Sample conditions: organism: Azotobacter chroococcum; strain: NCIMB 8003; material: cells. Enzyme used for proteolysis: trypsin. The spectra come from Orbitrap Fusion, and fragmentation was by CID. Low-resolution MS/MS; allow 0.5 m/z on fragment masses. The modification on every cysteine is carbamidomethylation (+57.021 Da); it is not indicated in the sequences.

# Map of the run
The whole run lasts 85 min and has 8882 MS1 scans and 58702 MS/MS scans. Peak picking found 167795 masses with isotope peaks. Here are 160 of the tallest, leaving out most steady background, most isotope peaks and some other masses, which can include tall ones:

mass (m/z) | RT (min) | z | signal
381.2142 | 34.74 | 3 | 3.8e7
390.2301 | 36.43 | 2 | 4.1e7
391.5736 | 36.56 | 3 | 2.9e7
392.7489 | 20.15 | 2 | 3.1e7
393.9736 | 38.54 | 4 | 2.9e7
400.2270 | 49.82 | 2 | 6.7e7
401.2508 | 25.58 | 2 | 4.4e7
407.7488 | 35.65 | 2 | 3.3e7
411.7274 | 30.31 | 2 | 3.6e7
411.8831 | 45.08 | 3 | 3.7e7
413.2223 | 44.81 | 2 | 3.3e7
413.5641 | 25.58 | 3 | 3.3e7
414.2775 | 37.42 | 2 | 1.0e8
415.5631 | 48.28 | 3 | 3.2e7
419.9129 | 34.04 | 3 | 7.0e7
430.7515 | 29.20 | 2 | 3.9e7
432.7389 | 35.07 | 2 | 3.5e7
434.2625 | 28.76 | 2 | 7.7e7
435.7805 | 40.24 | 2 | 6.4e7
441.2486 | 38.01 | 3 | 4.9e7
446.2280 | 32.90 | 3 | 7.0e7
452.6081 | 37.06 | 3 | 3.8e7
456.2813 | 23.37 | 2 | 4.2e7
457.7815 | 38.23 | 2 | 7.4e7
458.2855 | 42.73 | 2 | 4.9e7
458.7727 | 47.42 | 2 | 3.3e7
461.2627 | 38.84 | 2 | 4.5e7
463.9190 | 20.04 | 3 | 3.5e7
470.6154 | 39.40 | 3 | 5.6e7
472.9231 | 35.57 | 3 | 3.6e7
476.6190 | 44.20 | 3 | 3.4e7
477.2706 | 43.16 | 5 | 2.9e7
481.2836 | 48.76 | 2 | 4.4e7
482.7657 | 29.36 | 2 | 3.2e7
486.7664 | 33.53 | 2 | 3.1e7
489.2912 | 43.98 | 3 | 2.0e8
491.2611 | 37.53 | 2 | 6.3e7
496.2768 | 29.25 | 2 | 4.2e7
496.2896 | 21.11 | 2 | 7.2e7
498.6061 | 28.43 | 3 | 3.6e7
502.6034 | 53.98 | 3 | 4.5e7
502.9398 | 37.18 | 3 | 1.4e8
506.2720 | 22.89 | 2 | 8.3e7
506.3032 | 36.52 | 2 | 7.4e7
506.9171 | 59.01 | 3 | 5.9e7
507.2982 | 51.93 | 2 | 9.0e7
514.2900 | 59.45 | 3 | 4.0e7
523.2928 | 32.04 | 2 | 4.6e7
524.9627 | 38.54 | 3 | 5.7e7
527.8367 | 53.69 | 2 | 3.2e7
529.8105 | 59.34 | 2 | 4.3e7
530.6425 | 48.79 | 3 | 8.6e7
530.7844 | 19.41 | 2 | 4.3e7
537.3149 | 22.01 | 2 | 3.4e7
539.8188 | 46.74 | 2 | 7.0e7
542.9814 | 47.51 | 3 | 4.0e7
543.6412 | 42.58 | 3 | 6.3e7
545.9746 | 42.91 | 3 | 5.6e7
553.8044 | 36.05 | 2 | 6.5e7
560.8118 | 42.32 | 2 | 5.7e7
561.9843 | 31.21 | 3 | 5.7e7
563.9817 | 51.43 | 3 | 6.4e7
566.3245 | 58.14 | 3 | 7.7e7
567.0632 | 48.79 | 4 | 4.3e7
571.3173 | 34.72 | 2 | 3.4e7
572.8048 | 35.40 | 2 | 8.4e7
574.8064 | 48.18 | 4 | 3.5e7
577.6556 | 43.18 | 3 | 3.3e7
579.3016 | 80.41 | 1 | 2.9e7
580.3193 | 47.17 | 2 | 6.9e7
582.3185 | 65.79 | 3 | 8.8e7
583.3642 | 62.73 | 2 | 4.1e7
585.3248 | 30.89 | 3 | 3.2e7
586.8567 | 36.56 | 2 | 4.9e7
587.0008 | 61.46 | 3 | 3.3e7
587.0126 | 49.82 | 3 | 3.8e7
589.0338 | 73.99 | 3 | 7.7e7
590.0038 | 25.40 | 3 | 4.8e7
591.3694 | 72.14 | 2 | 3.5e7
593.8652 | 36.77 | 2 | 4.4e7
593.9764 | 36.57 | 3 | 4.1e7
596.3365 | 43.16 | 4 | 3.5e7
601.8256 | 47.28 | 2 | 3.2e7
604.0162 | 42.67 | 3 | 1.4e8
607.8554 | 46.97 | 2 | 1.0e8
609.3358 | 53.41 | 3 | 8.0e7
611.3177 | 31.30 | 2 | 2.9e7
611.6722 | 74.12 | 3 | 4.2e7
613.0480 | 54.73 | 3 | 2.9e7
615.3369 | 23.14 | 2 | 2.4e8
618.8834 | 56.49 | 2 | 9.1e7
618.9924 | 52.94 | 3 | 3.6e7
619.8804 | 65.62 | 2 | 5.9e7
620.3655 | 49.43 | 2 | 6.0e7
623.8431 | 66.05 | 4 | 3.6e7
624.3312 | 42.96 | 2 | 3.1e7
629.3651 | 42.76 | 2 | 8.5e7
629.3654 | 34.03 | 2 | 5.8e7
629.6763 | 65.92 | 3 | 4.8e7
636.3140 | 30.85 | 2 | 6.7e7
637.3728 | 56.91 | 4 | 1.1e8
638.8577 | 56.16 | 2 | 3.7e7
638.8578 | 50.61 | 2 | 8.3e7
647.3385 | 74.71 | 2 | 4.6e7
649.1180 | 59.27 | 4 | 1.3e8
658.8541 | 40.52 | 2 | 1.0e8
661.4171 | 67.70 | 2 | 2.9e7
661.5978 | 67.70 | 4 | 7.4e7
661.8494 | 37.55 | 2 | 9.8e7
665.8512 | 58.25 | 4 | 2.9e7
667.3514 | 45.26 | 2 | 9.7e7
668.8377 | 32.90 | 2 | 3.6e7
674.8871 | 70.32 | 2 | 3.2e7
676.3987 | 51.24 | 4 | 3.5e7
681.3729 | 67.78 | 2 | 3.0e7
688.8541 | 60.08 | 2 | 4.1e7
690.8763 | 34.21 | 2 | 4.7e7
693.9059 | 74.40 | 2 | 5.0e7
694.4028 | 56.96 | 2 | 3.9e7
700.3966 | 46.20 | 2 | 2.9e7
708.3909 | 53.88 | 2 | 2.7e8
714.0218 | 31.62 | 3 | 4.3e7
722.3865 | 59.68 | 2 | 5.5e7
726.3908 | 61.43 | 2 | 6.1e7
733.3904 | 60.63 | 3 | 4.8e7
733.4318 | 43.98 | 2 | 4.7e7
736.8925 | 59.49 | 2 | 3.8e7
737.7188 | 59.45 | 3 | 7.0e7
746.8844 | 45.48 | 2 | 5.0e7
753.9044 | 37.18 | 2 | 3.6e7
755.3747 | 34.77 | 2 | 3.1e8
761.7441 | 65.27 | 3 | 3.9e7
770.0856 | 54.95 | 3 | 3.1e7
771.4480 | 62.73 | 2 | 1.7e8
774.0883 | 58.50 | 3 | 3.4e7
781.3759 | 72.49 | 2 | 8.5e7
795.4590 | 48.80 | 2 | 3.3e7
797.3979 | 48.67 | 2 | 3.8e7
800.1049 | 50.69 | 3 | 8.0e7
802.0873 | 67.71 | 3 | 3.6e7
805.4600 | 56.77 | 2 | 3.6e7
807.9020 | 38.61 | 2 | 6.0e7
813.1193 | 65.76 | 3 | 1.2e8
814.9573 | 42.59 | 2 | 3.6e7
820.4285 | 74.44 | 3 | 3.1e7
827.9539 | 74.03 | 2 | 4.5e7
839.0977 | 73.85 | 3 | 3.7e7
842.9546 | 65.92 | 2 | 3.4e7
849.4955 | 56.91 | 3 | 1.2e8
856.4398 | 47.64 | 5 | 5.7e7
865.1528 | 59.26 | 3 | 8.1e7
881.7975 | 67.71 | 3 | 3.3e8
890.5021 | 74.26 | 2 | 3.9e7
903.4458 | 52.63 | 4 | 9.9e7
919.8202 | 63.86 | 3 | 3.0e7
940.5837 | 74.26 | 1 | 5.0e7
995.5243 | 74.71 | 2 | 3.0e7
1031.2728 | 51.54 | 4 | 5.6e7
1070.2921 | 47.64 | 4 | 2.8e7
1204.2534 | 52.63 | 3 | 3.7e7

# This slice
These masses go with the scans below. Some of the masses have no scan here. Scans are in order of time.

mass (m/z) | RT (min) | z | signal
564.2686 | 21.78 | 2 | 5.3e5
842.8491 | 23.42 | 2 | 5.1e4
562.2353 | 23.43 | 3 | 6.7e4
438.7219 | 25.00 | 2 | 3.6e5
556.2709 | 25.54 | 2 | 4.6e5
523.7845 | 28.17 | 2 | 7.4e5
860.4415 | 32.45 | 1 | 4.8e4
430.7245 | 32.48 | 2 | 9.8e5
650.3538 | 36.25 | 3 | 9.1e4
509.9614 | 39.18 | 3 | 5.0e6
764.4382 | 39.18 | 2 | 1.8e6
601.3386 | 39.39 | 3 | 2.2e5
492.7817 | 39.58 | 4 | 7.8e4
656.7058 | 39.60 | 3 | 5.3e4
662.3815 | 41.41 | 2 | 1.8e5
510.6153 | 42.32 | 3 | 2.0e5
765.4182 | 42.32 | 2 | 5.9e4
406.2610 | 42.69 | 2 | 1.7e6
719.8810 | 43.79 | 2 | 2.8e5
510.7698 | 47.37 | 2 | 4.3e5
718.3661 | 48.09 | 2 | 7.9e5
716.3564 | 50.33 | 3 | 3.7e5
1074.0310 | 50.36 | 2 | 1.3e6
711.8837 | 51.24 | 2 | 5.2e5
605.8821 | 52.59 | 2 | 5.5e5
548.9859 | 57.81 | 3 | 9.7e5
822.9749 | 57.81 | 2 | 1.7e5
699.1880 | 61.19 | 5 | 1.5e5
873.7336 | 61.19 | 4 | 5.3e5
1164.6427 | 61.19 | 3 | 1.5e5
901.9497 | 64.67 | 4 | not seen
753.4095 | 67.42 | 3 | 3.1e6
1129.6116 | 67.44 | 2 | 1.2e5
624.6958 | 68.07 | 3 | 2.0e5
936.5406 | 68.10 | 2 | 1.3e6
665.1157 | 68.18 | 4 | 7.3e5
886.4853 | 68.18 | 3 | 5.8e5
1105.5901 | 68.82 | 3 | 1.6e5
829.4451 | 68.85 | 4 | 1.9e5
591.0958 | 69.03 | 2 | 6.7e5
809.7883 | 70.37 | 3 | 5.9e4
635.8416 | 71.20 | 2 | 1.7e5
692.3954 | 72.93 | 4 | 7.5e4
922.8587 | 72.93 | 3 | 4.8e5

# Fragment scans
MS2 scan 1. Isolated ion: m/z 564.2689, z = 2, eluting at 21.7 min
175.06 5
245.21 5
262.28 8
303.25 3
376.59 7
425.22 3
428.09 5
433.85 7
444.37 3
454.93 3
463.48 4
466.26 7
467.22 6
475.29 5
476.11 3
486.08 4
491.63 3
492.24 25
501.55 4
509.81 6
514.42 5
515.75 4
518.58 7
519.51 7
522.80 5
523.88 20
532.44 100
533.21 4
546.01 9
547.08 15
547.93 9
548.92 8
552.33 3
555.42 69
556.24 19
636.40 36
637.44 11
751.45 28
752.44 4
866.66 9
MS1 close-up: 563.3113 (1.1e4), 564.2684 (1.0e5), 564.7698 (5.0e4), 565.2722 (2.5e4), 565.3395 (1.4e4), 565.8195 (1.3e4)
Call: M(+15.99)NDDGIYKR, 99%
Fragment matches: 175.06: y1, 245.21: b2-17, 262.28: b2, 303.25: y2, 433.85: y7^2, 466.26: y3, 475.29: b4-17, 492.24: b4, 555.42: p-18^2, 636.40: y5, 637.44: y5 isotope, 751.45: y6, 752.44: y6 isotope, 866.66: y7

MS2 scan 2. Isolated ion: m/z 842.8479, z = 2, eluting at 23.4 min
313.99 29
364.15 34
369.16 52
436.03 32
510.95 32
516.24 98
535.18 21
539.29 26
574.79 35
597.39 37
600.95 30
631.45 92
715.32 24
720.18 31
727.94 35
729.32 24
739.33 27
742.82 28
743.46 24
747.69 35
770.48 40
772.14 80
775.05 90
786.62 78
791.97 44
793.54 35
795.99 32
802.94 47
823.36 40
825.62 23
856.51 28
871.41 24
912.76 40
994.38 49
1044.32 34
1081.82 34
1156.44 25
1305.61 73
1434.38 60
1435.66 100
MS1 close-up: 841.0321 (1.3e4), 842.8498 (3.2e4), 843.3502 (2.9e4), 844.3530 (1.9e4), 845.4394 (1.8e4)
Call: IHETCTSGCEYRGD, 90%
Fragment matches: 786.62: y13^2, 856.51: y7, 1044.32: y9, 1305.61: y11, 1434.38: y12

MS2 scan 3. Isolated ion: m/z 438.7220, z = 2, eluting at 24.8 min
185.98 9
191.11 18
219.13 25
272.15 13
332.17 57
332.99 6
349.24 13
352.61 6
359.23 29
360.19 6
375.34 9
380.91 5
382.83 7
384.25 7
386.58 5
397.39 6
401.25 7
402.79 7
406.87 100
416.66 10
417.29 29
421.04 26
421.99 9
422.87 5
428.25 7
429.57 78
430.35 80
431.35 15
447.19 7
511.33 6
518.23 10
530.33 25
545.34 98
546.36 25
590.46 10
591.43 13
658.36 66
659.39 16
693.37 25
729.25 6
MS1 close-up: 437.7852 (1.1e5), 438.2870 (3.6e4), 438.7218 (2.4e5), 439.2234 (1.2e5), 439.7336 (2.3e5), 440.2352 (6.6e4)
Call: M(+15.99)ALDASPR, 99%
Fragment matches: 191.11: a2, 219.13: b2, 272.15: y2, 332.17: b3, 359.23: y3, 360.19: y3 isotope, 429.57: p-18^2, 447.19: b4, 518.23: b5, 545.34: y5, 546.36: y5 isotope, 658.36: y6, 659.39: y6 isotope

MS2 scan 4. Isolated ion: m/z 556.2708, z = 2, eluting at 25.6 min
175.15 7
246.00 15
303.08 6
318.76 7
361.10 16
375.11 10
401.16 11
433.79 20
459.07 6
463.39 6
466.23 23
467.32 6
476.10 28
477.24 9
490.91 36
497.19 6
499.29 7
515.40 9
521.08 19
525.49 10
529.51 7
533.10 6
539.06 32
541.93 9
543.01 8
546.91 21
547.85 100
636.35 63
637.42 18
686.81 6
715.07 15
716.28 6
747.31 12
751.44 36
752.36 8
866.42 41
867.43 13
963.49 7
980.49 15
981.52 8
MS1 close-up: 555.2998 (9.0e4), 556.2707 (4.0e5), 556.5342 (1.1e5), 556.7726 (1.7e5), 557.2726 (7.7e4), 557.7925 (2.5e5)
Compared with scan 1, the neutral mass is about 16.00 Da lighter. The peaks in common include that scan's y1, y2, y3, y5, y6, y7 and y7^2. Shifted by that mass: scan 1's b2 to 246.00, b4 to 476.10.
Call: MNDDGIYKR, 99%
Fragment matches: 175.15: y1, 246.00: b2, 303.08: y2, 318.76: y5^2, 361.10: b3, 433.79: y7^2, 459.07: b4-17, 466.23: y3, 467.32: y3 isotope, 476.10: b4, 477.24: b4 isotope, 490.91: y8^2, 533.10: b5, 636.35: y5, 637.42: y5 isotope, 751.44: y6, 752.36: y6 isotope, 866.42: y7, 867.43: y7 isotope, 963.49: y8-17, 980.49: y8, 981.52: y8 isotope

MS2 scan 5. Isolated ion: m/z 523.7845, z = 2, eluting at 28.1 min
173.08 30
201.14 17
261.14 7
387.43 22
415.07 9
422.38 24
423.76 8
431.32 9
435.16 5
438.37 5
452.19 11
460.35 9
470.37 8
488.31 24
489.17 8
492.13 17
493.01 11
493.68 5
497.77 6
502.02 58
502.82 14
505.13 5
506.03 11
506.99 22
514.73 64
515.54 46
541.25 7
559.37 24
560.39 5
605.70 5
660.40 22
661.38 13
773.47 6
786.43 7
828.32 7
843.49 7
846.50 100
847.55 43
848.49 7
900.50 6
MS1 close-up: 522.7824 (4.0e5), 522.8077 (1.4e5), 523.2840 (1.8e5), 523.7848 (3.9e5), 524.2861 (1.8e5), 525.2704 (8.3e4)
Call: SIGETAGGINK, 99%
Fragment matches: 173.08: a2, 201.14: b2, 261.14: y2, 387.43: b4, 423.76: y9^2, 431.32: y4, 488.31: y5 or b5, 514.73: p-18^2, 541.25: b6-18, 559.37: y6 or b6, 660.40: y7, 786.43: b9, 846.50: y9, 847.55: y9 isotope, 900.50: b10

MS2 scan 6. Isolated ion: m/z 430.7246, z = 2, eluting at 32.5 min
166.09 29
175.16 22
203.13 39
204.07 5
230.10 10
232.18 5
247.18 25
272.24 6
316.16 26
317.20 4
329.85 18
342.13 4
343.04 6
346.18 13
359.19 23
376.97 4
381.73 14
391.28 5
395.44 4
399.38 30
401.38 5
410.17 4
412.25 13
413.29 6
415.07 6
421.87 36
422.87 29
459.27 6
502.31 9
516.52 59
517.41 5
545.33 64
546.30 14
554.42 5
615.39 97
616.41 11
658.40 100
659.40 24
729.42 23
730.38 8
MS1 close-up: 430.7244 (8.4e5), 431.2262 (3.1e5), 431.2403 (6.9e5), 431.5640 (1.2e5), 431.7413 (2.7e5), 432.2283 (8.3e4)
Relative to scan 3, this peptide measures about 15.99 Da lighter. Shared peaks include that scan's y2, y3, y5 and y6. Moved by the same mass: that scan's b2 to 203.13, b3 to 316.16, b5 to 502.31.
Call: MALDASPR, 99%
Fragment matches: 175.16: y1 or a2, 203.13: b2, 272.24: y2, 316.16: b3, 329.85: y6^2, 342.13: y3-17, 359.19: y3, 412.25: y4-18, 421.87: p-18^2, 502.31: b5, 545.33: y5, 546.30: y5 isotope, 658.40: y6, 659.40: y6 isotope, 729.42: y7, 730.38: y7 isotope

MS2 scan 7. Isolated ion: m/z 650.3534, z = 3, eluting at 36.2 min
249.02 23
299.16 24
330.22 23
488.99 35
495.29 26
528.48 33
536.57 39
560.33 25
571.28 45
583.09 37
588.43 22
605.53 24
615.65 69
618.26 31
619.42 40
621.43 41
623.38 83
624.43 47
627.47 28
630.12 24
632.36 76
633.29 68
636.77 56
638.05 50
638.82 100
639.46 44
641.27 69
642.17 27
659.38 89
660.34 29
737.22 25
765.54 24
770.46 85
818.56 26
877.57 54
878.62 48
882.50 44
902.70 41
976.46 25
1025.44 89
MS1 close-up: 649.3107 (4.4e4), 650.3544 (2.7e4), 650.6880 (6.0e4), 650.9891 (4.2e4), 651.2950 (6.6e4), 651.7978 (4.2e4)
Call: NAQMAEKTVVSMPSSKLK, 90%
Fragment matches: 330.22: y6^2, 488.99: y9^2, 659.38: y6, 660.34: y6 isotope, 818.56: y15^2, 877.57: y8, 882.50: y16^2, 976.46: y9

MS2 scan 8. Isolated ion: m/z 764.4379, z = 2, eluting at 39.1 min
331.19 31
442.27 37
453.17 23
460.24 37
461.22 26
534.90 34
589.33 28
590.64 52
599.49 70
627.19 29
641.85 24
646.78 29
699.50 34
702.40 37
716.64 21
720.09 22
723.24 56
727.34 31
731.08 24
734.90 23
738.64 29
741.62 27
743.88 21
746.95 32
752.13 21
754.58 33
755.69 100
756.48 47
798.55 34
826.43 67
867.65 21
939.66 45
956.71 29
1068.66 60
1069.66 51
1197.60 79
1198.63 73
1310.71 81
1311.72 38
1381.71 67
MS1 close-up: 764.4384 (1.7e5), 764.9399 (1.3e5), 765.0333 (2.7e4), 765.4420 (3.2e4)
Call: VGTVNRAQLEEIAK, 99%
Fragment matches: 331.19: y3, 442.27: y4-18 or y8-18^2, 453.17: b5-18, 460.24: y4, 534.90: b10^2, 589.33: y5, 599.49: b11^2, 702.40: y6, 755.69: p-18^2, 826.43: b8, 939.66: b9, 1068.66: b10, 1069.66: b10 isotope, 1197.60: b11, 1198.63: b11 isotope, 1310.71: b12, 1311.72: b12 isotope, 1381.71: b13

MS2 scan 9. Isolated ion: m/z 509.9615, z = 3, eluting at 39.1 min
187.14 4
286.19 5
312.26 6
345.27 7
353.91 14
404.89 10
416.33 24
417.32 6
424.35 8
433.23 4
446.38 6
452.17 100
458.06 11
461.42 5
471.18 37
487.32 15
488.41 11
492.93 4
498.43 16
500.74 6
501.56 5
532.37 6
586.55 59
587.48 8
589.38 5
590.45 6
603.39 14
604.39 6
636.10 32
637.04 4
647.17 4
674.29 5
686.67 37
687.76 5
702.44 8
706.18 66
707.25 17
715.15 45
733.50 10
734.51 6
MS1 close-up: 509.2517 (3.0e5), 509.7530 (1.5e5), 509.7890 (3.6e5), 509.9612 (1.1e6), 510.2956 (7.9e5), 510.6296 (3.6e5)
Call: VGTVNRAQLEEIAK, 99%
Fragment matches: 404.89: b8-18^2, 458.06: y12^3, 471.18: b5, 586.55: y10^2, 589.38: y5, 636.10: y11^2, 686.67: y12^2, 702.44: y6, 715.15: y13^2

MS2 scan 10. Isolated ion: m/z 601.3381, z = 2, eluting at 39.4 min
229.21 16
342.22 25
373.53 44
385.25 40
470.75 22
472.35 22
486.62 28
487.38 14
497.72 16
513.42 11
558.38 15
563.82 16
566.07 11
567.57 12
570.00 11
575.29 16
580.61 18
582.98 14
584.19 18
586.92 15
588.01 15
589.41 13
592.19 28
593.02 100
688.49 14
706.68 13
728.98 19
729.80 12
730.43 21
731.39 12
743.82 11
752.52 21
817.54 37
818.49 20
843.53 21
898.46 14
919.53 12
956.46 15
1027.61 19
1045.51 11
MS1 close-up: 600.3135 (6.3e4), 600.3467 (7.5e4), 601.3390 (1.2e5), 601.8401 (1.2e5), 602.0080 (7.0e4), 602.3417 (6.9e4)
Call: RLDESEILAR, 98%
Fragment matches: 229.21: y2-17, 342.22: y3-17, 385.25: b3, 472.35: y4, 688.49: y6, 730.43: b6, 731.39: b6 isotope, 817.54: y7, 818.49: y7 isotope, 843.53: b7, 956.46: b8, 1027.61: b9, 1045.51: y9

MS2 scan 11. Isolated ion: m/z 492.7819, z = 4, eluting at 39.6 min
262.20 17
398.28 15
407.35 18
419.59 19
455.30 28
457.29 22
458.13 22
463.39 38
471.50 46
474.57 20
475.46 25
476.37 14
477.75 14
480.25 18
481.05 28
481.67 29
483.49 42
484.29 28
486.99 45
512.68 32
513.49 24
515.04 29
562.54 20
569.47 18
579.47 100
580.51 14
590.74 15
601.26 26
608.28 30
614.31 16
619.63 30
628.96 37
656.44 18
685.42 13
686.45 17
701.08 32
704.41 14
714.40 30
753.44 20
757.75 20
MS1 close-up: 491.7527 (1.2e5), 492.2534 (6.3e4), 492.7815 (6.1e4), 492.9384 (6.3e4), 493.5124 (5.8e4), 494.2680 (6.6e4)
Call: RLVRVEGDVVGGYLHGNK, 99%
Fragment matches: 455.30: y4, 463.39: b8^2, 512.68: b9^2, 562.54: b10^2, 590.74: b11^2, 608.28: y12^2 or b17^3, 619.63: b12^2, 701.08: b13^2, 753.44: b6, 757.75: b14^2

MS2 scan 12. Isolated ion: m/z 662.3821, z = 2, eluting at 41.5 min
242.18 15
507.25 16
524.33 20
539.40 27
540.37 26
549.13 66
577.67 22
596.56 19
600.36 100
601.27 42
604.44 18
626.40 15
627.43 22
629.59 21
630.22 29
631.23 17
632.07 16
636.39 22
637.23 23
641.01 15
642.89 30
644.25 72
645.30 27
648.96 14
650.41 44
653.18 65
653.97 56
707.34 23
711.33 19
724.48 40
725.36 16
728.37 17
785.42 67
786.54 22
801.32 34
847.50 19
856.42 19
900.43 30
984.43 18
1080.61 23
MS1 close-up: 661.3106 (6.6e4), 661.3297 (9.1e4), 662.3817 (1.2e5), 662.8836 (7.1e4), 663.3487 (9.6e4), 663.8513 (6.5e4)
Call: ILLQAGQPGEAAR, 99%
Fragment matches: 539.40: b5, 549.13: y11^2, 596.56: b6, 600.36: y6, 601.27: y6 isotope, 653.18: p-18^2, 707.34: b7-17, 711.33: y7-17, 724.48: b7, 725.36: b7 isotope, 728.37: y7, 785.42: y8, 786.54: y8 isotope, 856.42: y9, 984.43: y10, 1080.61: y11-17

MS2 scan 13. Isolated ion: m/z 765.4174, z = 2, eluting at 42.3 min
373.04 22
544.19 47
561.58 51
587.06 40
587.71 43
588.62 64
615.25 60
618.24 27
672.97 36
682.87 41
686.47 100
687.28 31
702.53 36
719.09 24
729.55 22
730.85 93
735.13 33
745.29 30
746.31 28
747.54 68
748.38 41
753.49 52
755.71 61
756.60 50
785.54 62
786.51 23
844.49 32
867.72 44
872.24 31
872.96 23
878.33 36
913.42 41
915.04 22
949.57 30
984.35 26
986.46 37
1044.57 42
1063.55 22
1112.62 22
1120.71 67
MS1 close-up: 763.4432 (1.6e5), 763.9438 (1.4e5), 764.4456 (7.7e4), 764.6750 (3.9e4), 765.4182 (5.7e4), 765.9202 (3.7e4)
Call: INEEMKVAAANALR, 99%
Fragment matches: 544.19: y5, 615.25: y6, 686.47: y7, 687.28: y7 isotope, 745.29: b6, 785.54: y8, 786.51: y8 isotope, 844.49: b7, 913.42: y9, 986.46: b9, 1044.57: y10

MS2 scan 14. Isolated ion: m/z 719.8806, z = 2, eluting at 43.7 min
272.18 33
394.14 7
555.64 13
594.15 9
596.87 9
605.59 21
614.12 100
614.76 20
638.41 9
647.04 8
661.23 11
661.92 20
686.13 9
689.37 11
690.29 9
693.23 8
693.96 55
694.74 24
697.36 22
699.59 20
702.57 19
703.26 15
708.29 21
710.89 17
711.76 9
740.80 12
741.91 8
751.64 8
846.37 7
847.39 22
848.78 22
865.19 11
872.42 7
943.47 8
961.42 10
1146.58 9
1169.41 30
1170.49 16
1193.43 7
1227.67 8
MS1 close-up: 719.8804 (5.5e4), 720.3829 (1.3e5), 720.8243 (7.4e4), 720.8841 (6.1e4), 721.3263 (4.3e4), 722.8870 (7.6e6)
Call: VIPVSAAAHAQM(+15.99)EV, 99%
Fragment matches: 394.14: y3, 596.87: b12^2, 614.12: y12^2, 638.41: b7, 710.89: p-18^2, 846.37: b9, 872.42: y8, 943.47: y9

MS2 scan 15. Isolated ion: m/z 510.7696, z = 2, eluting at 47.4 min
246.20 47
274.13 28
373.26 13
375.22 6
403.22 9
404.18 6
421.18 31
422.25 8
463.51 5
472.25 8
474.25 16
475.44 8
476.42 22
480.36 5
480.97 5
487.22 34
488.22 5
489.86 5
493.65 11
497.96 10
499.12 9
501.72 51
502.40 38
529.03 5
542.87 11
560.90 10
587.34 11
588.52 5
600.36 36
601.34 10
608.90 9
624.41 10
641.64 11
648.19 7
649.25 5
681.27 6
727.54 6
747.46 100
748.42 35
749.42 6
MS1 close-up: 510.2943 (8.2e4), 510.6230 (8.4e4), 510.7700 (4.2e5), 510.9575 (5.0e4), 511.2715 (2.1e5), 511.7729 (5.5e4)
Call: CLFINPEK, 99%
Fragment matches: 246.20: a2, 274.13: b2, 373.26: y3, 403.22: b3-18, 421.18: b3, 422.25: b3 isotope, 487.22: y4, 488.22: y4 isotope, 501.72: p-18^2, 600.36: y5, 601.34: y5 isotope, 648.19: b5, 747.46: y6, 748.42: y6 isotope

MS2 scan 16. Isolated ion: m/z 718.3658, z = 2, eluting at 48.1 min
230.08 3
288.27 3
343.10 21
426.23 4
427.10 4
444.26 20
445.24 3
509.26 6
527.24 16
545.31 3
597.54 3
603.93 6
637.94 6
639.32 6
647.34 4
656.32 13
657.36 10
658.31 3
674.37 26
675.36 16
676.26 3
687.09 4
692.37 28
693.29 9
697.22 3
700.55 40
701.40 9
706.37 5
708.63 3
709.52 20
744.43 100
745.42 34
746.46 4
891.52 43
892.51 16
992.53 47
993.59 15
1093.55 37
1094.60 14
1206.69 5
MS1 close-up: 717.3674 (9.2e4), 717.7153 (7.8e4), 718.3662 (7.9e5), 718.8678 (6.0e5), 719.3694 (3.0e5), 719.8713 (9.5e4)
Call: NDLTTFPTAEGAAK, 90%
Fragment matches: 230.08: b2, 343.10: b3, 426.23: b4-18, 444.26: b4, 445.24: b4 isotope, 527.24: b5-18, 545.31: b5, 603.93: y12^2, 647.34: y7, 674.37: b6-18, 692.37: b6, 693.29: b6 isotope, 709.52: p-18^2, 744.43: y8, 745.42: y8 isotope, 891.52: y9, 892.51: y9 isotope, 992.53: y10, 993.59: y10 isotope, 1093.55: y11, 1094.60: y11 isotope, 1206.69: y12

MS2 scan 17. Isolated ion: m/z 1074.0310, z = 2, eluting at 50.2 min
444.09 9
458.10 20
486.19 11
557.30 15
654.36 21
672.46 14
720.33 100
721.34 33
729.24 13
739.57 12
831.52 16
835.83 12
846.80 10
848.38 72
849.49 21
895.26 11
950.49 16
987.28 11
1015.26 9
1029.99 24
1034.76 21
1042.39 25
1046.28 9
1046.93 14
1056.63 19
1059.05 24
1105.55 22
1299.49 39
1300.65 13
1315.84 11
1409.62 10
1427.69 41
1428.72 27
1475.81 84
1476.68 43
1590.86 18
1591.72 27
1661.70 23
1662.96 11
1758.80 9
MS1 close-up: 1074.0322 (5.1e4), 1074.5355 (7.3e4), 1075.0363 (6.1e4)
Call: VESAVADPDSAASVQPAYVDR, 90%
Fragment matches: 486.19: b5, 557.30: b6, 654.36: b7-18, 672.46: b7, 720.33: y6, 721.34: y6 isotope, 831.52: y16^2 or y7-17, 848.38: y7, 849.49: y7 isotope, 1034.76: y9, 1042.39: b11, 1105.55: y10, 1299.49: b14, 1300.65: b14 isotope, 1409.62: b15-18, 1427.69: b15, 1428.72: b15 isotope, 1475.81: y14, 1476.68: y14 isotope, 1590.86: y15, 1661.70: y16, 1758.80: b18

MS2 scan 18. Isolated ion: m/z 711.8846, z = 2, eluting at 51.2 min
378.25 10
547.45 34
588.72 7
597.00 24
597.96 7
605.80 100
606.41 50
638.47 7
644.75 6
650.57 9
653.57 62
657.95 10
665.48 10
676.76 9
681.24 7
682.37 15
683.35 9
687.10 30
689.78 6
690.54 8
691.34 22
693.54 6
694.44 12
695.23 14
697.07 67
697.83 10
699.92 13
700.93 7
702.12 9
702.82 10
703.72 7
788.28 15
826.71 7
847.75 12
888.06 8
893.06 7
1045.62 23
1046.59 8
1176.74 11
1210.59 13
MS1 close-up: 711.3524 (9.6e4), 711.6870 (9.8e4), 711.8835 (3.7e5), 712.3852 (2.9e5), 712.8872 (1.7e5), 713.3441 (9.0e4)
Compared with scan 14, this peptide measures about 15.99 Da lighter. The peaks in common include scan 14's b7. Shifted by that mass, divided by the ion's charge: scan 14's y3 to 378.25, y12^2 to 605.80.
Call: VIPVSAAAHAQMEV, 90%
Fragment matches: 378.25: y3, 597.00: y12-18^2, 605.80: y12^2, 638.47: b7, 653.57: b13^2 or y13-18^2, 691.34: b8-18, 702.82: p-18^2, 1045.62: b11, 1046.59: b11 isotope, 1176.74: b12, 1210.59: y12

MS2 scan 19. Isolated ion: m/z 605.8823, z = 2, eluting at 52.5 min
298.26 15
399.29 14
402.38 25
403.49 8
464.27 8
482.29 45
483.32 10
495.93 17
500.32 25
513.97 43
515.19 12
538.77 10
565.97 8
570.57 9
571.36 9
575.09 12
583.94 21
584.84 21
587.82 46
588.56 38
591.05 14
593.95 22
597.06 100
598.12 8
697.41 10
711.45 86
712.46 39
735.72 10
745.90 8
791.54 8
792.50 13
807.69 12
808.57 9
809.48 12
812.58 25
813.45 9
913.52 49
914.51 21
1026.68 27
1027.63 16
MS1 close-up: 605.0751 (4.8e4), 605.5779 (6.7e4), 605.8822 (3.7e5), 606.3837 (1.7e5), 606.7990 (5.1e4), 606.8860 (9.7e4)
Call: AILTTPVISPAK, 99%
Fragment matches: 298.26: b3, 399.29: b4, 402.38: y4, 403.49: y4 isotope, 482.29: b5-18, 483.32: b5-18 isotope, 500.32: b5, 513.97: y10^2, 570.57: y11^2, 597.06: p-18^2, 711.45: y7, 712.46: y7 isotope, 791.54: b8-18, 809.48: b8, 812.58: y8, 813.45: y8 isotope, 913.52: y9, 914.51: y9 isotope, 1026.68: y10, 1027.63: y10 isotope

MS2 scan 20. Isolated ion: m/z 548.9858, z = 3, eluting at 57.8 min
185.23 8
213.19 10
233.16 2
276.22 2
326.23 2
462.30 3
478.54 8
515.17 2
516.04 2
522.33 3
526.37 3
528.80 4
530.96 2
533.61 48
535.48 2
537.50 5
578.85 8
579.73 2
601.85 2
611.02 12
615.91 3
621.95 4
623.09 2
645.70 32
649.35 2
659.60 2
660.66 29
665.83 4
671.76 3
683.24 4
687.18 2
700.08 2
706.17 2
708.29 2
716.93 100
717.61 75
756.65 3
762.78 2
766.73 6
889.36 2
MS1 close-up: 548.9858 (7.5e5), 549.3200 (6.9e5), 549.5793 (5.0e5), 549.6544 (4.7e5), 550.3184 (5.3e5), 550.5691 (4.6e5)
Call: LVIVEDFAVDAPKTK, 90%
Fragment matches: 185.23: a2, 213.19: b2, 326.23: b3, 478.54: y13^3, 601.85: y11-18^2, 611.02: y11^2, 660.66: y12^2, 716.93: y13^2, 766.73: y14^2

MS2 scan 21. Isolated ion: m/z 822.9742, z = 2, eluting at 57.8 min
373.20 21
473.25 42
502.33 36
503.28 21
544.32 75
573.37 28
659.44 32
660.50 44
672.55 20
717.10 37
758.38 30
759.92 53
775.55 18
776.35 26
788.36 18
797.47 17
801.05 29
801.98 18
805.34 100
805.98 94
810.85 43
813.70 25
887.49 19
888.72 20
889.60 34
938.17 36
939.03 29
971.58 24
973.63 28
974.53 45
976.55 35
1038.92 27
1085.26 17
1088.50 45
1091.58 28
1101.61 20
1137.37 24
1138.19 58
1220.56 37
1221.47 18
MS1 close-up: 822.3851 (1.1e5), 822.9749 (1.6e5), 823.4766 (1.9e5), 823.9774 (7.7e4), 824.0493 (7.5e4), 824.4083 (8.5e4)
Call: LVIVEDFAVDAPKTK, 99%
Fragment matches: 473.25: y4, 544.32: y5, 659.44: y6, 660.50: y12^2, 717.10: y13^2, 758.38: y7, 887.49: b8, 976.55: y9, 1091.58: y10, 1101.61: b10, 1220.56: y11, 1221.47: y11 isotope

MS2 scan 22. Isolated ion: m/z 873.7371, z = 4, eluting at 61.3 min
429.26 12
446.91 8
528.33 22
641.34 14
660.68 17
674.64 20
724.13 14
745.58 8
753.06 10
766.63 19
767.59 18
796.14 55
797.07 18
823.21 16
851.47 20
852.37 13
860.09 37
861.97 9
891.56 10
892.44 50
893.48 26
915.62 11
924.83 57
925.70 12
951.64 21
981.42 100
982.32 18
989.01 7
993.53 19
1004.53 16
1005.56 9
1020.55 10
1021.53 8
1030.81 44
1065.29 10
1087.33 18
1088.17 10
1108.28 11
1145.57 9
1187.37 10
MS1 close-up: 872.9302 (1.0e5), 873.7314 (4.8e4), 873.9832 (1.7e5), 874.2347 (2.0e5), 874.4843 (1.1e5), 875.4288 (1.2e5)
Call: AVEEVIKKGSYDLVLEQGSVVEVKPQYDITR, 99%
Fragment matches: 429.26: b4, 446.91: y7^2, 528.33: b5, 641.34: b6, 660.68: b12^2, 674.64: y11^2, 724.13: y12^2, 766.63: b14^2, 796.14: y14^2, 823.21: b15^2, 860.09: y15^2, 892.44: y7, 893.48: y7 isotope, 915.62: y16-18^2, 924.83: y16^2, 951.64: b17^2, 981.42: y17^2, 989.01: y26^3, 1020.55: y8, 1021.53: y8 isotope, 1030.81: y18^2, 1087.33: y19^2, 1108.28: y29^3, 1187.37: b22^2

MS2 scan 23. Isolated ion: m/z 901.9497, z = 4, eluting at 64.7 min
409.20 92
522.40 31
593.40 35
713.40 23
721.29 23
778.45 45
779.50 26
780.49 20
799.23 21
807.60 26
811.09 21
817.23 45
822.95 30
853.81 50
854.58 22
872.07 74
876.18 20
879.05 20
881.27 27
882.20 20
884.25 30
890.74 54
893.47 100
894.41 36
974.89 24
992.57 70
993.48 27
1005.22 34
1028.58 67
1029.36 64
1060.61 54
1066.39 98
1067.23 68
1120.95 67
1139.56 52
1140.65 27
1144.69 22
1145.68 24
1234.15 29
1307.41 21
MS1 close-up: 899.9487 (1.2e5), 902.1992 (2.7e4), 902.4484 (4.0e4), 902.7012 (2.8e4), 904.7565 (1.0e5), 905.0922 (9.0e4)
Call: SKEPGIQAYVHVDPAIGNDGSGDSAFVDGQALYAR, 90%
Fragment matches: 409.20: y3, 522.40: y4, 593.40: y5, 721.29: y6, 778.45: y7, 779.50: y7 isotope, 799.23: b24^3, 807.60: y16^2, 822.95: b25^3, 853.81: b16^2, 893.47: y8, 894.41: y8 isotope, 992.57: y9, 993.48: y9 isotope, 1005.22: b30^3, 1028.58: b31^3, 1066.39: b32^3, 1120.95: b33^3, 1139.56: y10, 1140.65: y10 isotope, 1145.68: b23-18^2, 1307.41: b26^2 or y26-18^2

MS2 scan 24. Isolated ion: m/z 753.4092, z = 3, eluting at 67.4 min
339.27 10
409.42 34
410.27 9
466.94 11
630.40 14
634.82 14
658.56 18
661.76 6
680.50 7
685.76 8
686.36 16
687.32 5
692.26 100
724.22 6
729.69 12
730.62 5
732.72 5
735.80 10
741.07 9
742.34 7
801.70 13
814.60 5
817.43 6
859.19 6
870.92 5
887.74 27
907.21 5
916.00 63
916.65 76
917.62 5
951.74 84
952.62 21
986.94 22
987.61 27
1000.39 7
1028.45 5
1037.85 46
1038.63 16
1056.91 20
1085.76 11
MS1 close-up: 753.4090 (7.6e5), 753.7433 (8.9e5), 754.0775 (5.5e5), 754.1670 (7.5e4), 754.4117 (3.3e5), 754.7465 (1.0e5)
Call: ALTAAGGDIEKAIDDMRAAGAIK, 99%
Fragment matches: 339.27: b4-18, 409.42: y8^2, 466.94: y9^2, 634.82: y19^3, 658.56: y20^3, 680.50: y13^2, 686.36: y7, 687.32: y7 isotope, 692.26: y21^3, 742.34: a9, 801.70: y15^2, 817.43: y8, 859.19: y16^2, 887.74: y17^2, 907.21: y18-18^2, 916.00: y18^2, 951.74: y19^2, 986.94: y20^2, 1000.39: b21^2, 1037.85: y21^2, 1056.91: b22^2

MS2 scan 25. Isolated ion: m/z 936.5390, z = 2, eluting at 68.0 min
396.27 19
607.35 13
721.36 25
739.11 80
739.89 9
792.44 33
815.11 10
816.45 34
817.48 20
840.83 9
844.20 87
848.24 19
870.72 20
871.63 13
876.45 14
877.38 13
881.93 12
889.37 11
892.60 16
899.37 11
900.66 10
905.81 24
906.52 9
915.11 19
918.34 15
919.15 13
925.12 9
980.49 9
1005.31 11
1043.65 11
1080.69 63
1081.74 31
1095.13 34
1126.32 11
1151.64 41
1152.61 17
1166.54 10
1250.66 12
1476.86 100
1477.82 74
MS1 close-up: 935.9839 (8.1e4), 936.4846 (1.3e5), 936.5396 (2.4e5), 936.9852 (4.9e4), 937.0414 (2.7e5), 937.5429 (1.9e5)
Call: GQPIPEVAPLPGEIVVEK, 90%
Fragment matches: 396.27: b4, 721.36: b7, 739.11: y14^2, 792.44: b8, 844.20: y16^2, 870.72: y8, 871.63: y8 isotope, 889.37: b9, 1080.69: y10, 1081.74: y10 isotope, 1151.64: y11, 1152.61: y11 isotope, 1250.66: y12, 1476.86: y14, 1477.82: y14 isotope

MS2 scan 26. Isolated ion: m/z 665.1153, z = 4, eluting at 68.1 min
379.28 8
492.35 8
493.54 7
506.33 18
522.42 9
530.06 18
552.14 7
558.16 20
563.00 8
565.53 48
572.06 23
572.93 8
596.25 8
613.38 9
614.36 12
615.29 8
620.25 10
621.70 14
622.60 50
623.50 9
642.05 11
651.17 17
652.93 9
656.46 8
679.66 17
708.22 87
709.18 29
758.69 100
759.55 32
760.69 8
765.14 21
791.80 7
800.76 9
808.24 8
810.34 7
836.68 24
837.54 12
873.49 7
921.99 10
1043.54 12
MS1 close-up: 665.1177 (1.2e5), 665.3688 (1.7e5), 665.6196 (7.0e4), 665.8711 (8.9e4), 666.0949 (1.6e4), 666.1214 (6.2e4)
Call: ADVKTWGDLGVTGDLANKPVQLFGR, 99%
Fragment matches: 379.28: y3, 492.35: y4, 506.33: y14^3, 522.42: b10^2, 530.06: y9^2, 558.16: y16^3, 565.53: y10^2, 572.06: b11^2, 620.25: y5, 622.60: b12^2, 642.05: b13-18^2, 651.17: b13^2, 679.66: y12^2, 708.22: y13^2 or b14^2, 758.69: y14^2, 765.14: b15^2, 800.76: b16^2, 808.24: y15^2, 836.68: y16^2, 873.49: b8, 1043.54: b10

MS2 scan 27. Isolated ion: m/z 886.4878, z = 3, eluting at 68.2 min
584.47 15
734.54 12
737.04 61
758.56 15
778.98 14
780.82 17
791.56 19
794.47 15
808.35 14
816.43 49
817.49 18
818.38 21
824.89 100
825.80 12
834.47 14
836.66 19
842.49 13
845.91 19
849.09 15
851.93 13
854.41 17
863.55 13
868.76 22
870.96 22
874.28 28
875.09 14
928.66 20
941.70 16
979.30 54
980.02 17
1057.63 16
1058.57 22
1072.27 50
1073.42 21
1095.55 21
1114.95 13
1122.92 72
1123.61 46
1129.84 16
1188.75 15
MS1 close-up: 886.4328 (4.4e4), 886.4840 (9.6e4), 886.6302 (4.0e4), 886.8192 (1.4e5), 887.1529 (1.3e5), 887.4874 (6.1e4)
Same neutral mass as scan 26, at another charge and at about the same time. Shared peaks include that scan's y14^2, y15^2 and y16^2.
Call: ADVKTWGDLGVTGDLANKPVQLFGR, 90%
Fragment matches: 758.56: y14^2, 791.56: b16-18^2 or y22^3, 808.35: y15^2, 816.43: y7, 817.49: y7 isotope, 824.89: y23^3, 836.66: y16^2, 979.30: y19^2, 1058.57: y9, 1072.27: y20^2, 1122.92: y21^2

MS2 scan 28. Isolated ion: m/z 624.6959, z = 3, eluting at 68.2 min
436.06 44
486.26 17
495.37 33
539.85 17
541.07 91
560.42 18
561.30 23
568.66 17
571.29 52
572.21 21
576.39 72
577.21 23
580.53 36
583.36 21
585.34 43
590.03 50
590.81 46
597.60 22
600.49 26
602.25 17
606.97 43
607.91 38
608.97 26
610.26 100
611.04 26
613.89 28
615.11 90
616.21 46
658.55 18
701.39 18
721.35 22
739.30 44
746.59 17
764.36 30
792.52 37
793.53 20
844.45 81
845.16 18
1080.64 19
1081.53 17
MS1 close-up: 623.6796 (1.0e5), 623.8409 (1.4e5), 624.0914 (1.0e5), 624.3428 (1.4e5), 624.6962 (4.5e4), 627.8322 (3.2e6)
The same neutral mass as scan 25, in a different charge state and at about the same time. The peaks in common include scan 25's b7, b8, y10, y14^2 and y16^2.
Call: GQPIPEVAPLPGEIVVEK, 90%
Fragment matches: 541.07: y10^2, 576.39: y11^2, 721.35: b7, 739.30: y14^2, 792.52: b8, 793.53: b8 isotope, 844.45: y16^2, 1080.64: y10

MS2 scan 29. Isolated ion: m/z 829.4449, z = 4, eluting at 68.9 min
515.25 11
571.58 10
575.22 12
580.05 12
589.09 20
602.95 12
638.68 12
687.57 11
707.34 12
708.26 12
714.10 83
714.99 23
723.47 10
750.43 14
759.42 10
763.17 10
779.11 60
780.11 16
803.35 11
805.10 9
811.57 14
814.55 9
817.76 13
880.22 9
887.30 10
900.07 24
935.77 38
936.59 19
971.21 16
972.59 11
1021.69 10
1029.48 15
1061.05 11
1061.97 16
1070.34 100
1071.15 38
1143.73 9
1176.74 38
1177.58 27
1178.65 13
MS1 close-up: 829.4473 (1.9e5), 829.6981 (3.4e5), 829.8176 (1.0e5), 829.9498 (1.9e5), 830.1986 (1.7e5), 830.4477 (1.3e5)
Call: STESRLQNLFPTAAEIPEQYRLGAPIEQR, 90%
Fragment matches: 515.25: b9^2, 589.09: b10^2, 714.10: y19^3, 723.47: b13^2, 779.11: y13^2, 811.57: b21^3, 814.55: b15-18^2, 880.22: b16^2, 900.07: y15^2, 935.77: y16^2, 971.21: y17^2 or y25^3, 1021.69: y18^2 or y9-18, 1029.48: b9, 1070.34: y19^2, 1143.73: y20^2, 1176.74: b10, 1177.58: b10 isotope

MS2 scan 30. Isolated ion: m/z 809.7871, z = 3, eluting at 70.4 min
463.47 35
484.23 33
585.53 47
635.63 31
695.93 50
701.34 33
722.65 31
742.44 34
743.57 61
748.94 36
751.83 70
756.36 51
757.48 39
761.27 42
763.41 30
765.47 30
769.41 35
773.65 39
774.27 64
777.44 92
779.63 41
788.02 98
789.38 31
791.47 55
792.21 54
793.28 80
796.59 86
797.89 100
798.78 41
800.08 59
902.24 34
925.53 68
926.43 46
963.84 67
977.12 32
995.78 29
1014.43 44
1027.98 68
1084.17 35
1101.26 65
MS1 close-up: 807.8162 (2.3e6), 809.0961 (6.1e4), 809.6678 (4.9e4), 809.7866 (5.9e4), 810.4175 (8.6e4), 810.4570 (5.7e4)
Call: ILFSGDLGAPHAPLLPAPQPPYR, 55%
Fragment matches: 751.83: b15^2, 777.44: y14^2, 925.53: y8, 926.43: y8 isotope, 1027.98: y20^2, 1101.26: y21^2

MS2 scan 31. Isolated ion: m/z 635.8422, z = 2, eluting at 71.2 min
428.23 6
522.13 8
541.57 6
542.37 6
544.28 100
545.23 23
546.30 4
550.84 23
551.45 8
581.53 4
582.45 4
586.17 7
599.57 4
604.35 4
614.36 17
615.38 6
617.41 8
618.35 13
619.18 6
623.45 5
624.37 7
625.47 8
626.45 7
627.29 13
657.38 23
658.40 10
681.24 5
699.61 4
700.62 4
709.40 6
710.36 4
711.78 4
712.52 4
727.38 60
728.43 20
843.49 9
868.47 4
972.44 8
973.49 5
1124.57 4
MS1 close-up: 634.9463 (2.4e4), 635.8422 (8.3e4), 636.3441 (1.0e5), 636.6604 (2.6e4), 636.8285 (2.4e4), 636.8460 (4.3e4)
Call: GIQEWLPNWK, 99%
Fragment matches: 428.23: b4, 544.28: y4, 545.23: y4 isotope, 550.84: y8^2, 614.36: b5, 615.38: b5 isotope, 657.38: y5, 658.40: y5 isotope, 709.40: b6-18, 727.38: b6, 728.43: b6 isotope, 843.49: y6, 972.44: y7, 973.49: y7 isotope, 1124.57: b9

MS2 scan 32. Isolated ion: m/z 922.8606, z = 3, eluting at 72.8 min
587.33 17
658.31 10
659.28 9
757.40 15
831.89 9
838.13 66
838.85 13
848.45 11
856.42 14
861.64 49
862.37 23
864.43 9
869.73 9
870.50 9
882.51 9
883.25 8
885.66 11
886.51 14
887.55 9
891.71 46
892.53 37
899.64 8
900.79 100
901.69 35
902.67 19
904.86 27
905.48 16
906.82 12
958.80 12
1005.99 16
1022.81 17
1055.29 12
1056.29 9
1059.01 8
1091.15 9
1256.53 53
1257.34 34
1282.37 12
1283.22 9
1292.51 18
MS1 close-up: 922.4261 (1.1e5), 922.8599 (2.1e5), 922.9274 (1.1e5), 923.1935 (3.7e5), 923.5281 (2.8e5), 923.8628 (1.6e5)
Call: ALAPIDAAQLSQQVVRGQYVAGNVLGK, 90%
Fragment matches: 587.33: y6, 658.31: y7, 757.40: y8, 831.89: b16^2 or y24-18^3, 838.13: y24^3, 861.64: y25^3, 958.80: y18^2, 1005.99: b19^2, 1022.81: y19^2, 1055.29: b20^2, 1256.53: y24^2, 1282.37: b25^2

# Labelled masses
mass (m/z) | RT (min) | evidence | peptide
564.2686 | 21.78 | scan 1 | M(+15.99)NDDGIYKR
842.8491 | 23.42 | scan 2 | IHETCTSGCEYRGD
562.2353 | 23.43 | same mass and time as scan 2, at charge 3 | IHETCTSGCEYRGD
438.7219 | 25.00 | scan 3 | M(+15.99)ALDASPR
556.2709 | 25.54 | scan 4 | MNDDGIYKR
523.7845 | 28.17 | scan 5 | SIGETAGGINK
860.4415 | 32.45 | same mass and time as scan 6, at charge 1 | MALDASPR
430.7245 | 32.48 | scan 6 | MALDASPR
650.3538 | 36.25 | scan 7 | NAQMAEKTVVSMPSSKLK
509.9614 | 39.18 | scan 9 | VGTVNRAQLEEIAK
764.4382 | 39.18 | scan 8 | VGTVNRAQLEEIAK
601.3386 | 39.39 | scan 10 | RLDESEILAR
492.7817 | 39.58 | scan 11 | RLVRVEGDVVGGYLHGNK
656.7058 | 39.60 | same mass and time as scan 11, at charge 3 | RLVRVEGDVVGGYLHGNK
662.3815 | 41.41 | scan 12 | ILLQAGQPGEAAR
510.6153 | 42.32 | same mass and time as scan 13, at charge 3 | INEEMKVAAANALR
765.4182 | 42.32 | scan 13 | INEEMKVAAANALR
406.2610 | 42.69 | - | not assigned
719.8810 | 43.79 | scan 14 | VIPVSAAAHAQM(+15.99)EV
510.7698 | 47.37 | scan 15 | CLFINPEK
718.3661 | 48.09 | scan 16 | NDLTTFPTAEGAAK
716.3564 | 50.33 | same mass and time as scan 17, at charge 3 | VESAVADPDSAASVQPAYVDR
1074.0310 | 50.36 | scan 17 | VESAVADPDSAASVQPAYVDR
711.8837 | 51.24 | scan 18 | VIPVSAAAHAQMEV
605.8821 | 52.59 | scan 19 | AILTTPVISPAK
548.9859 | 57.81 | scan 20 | LVIVEDFAVDAPKTK
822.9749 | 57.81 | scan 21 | LVIVEDFAVDAPKTK
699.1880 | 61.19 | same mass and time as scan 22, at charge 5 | AVEEVIKKGSYDLVLEQGSVVEVKPQYDITR
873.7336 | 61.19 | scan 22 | AVEEVIKKGSYDLVLEQGSVVEVKPQYDITR
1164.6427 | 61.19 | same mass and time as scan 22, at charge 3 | AVEEVIKKGSYDLVLEQGSVVEVKPQYDITR
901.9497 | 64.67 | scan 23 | SKEPGIQAYVHVDPAIGNDGSGDSAFVDGQALYAR
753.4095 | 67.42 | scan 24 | ALTAAGGDIEKAIDDMRAAGAIK
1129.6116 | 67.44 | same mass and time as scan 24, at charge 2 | ALTAAGGDIEKAIDDMRAAGAIK
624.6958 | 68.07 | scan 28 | GQPIPEVAPLPGEIVVEK
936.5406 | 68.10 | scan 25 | GQPIPEVAPLPGEIVVEK
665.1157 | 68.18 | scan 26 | ADVKTWGDLGVTGDLANKPVQLFGR
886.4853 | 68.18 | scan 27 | ADVKTWGDLGVTGDLANKPVQLFGR
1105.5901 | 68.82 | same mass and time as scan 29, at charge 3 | STESRLQNLFPTAAEIPEQYRLGAPIEQR
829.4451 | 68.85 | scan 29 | STESRLQNLFPTAAEIPEQYRLGAPIEQR
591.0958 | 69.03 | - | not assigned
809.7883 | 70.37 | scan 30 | ILFSGDLGAPHAPLLPAPQPPYR (uncertain)
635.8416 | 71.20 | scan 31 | GIQEWLPNWK
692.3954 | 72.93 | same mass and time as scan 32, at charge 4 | ALAPIDAAQLSQQVVRGQYVAGNVLGK
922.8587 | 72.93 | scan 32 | ALAPIDAAQLSQQVVRGQYVAGNVLGK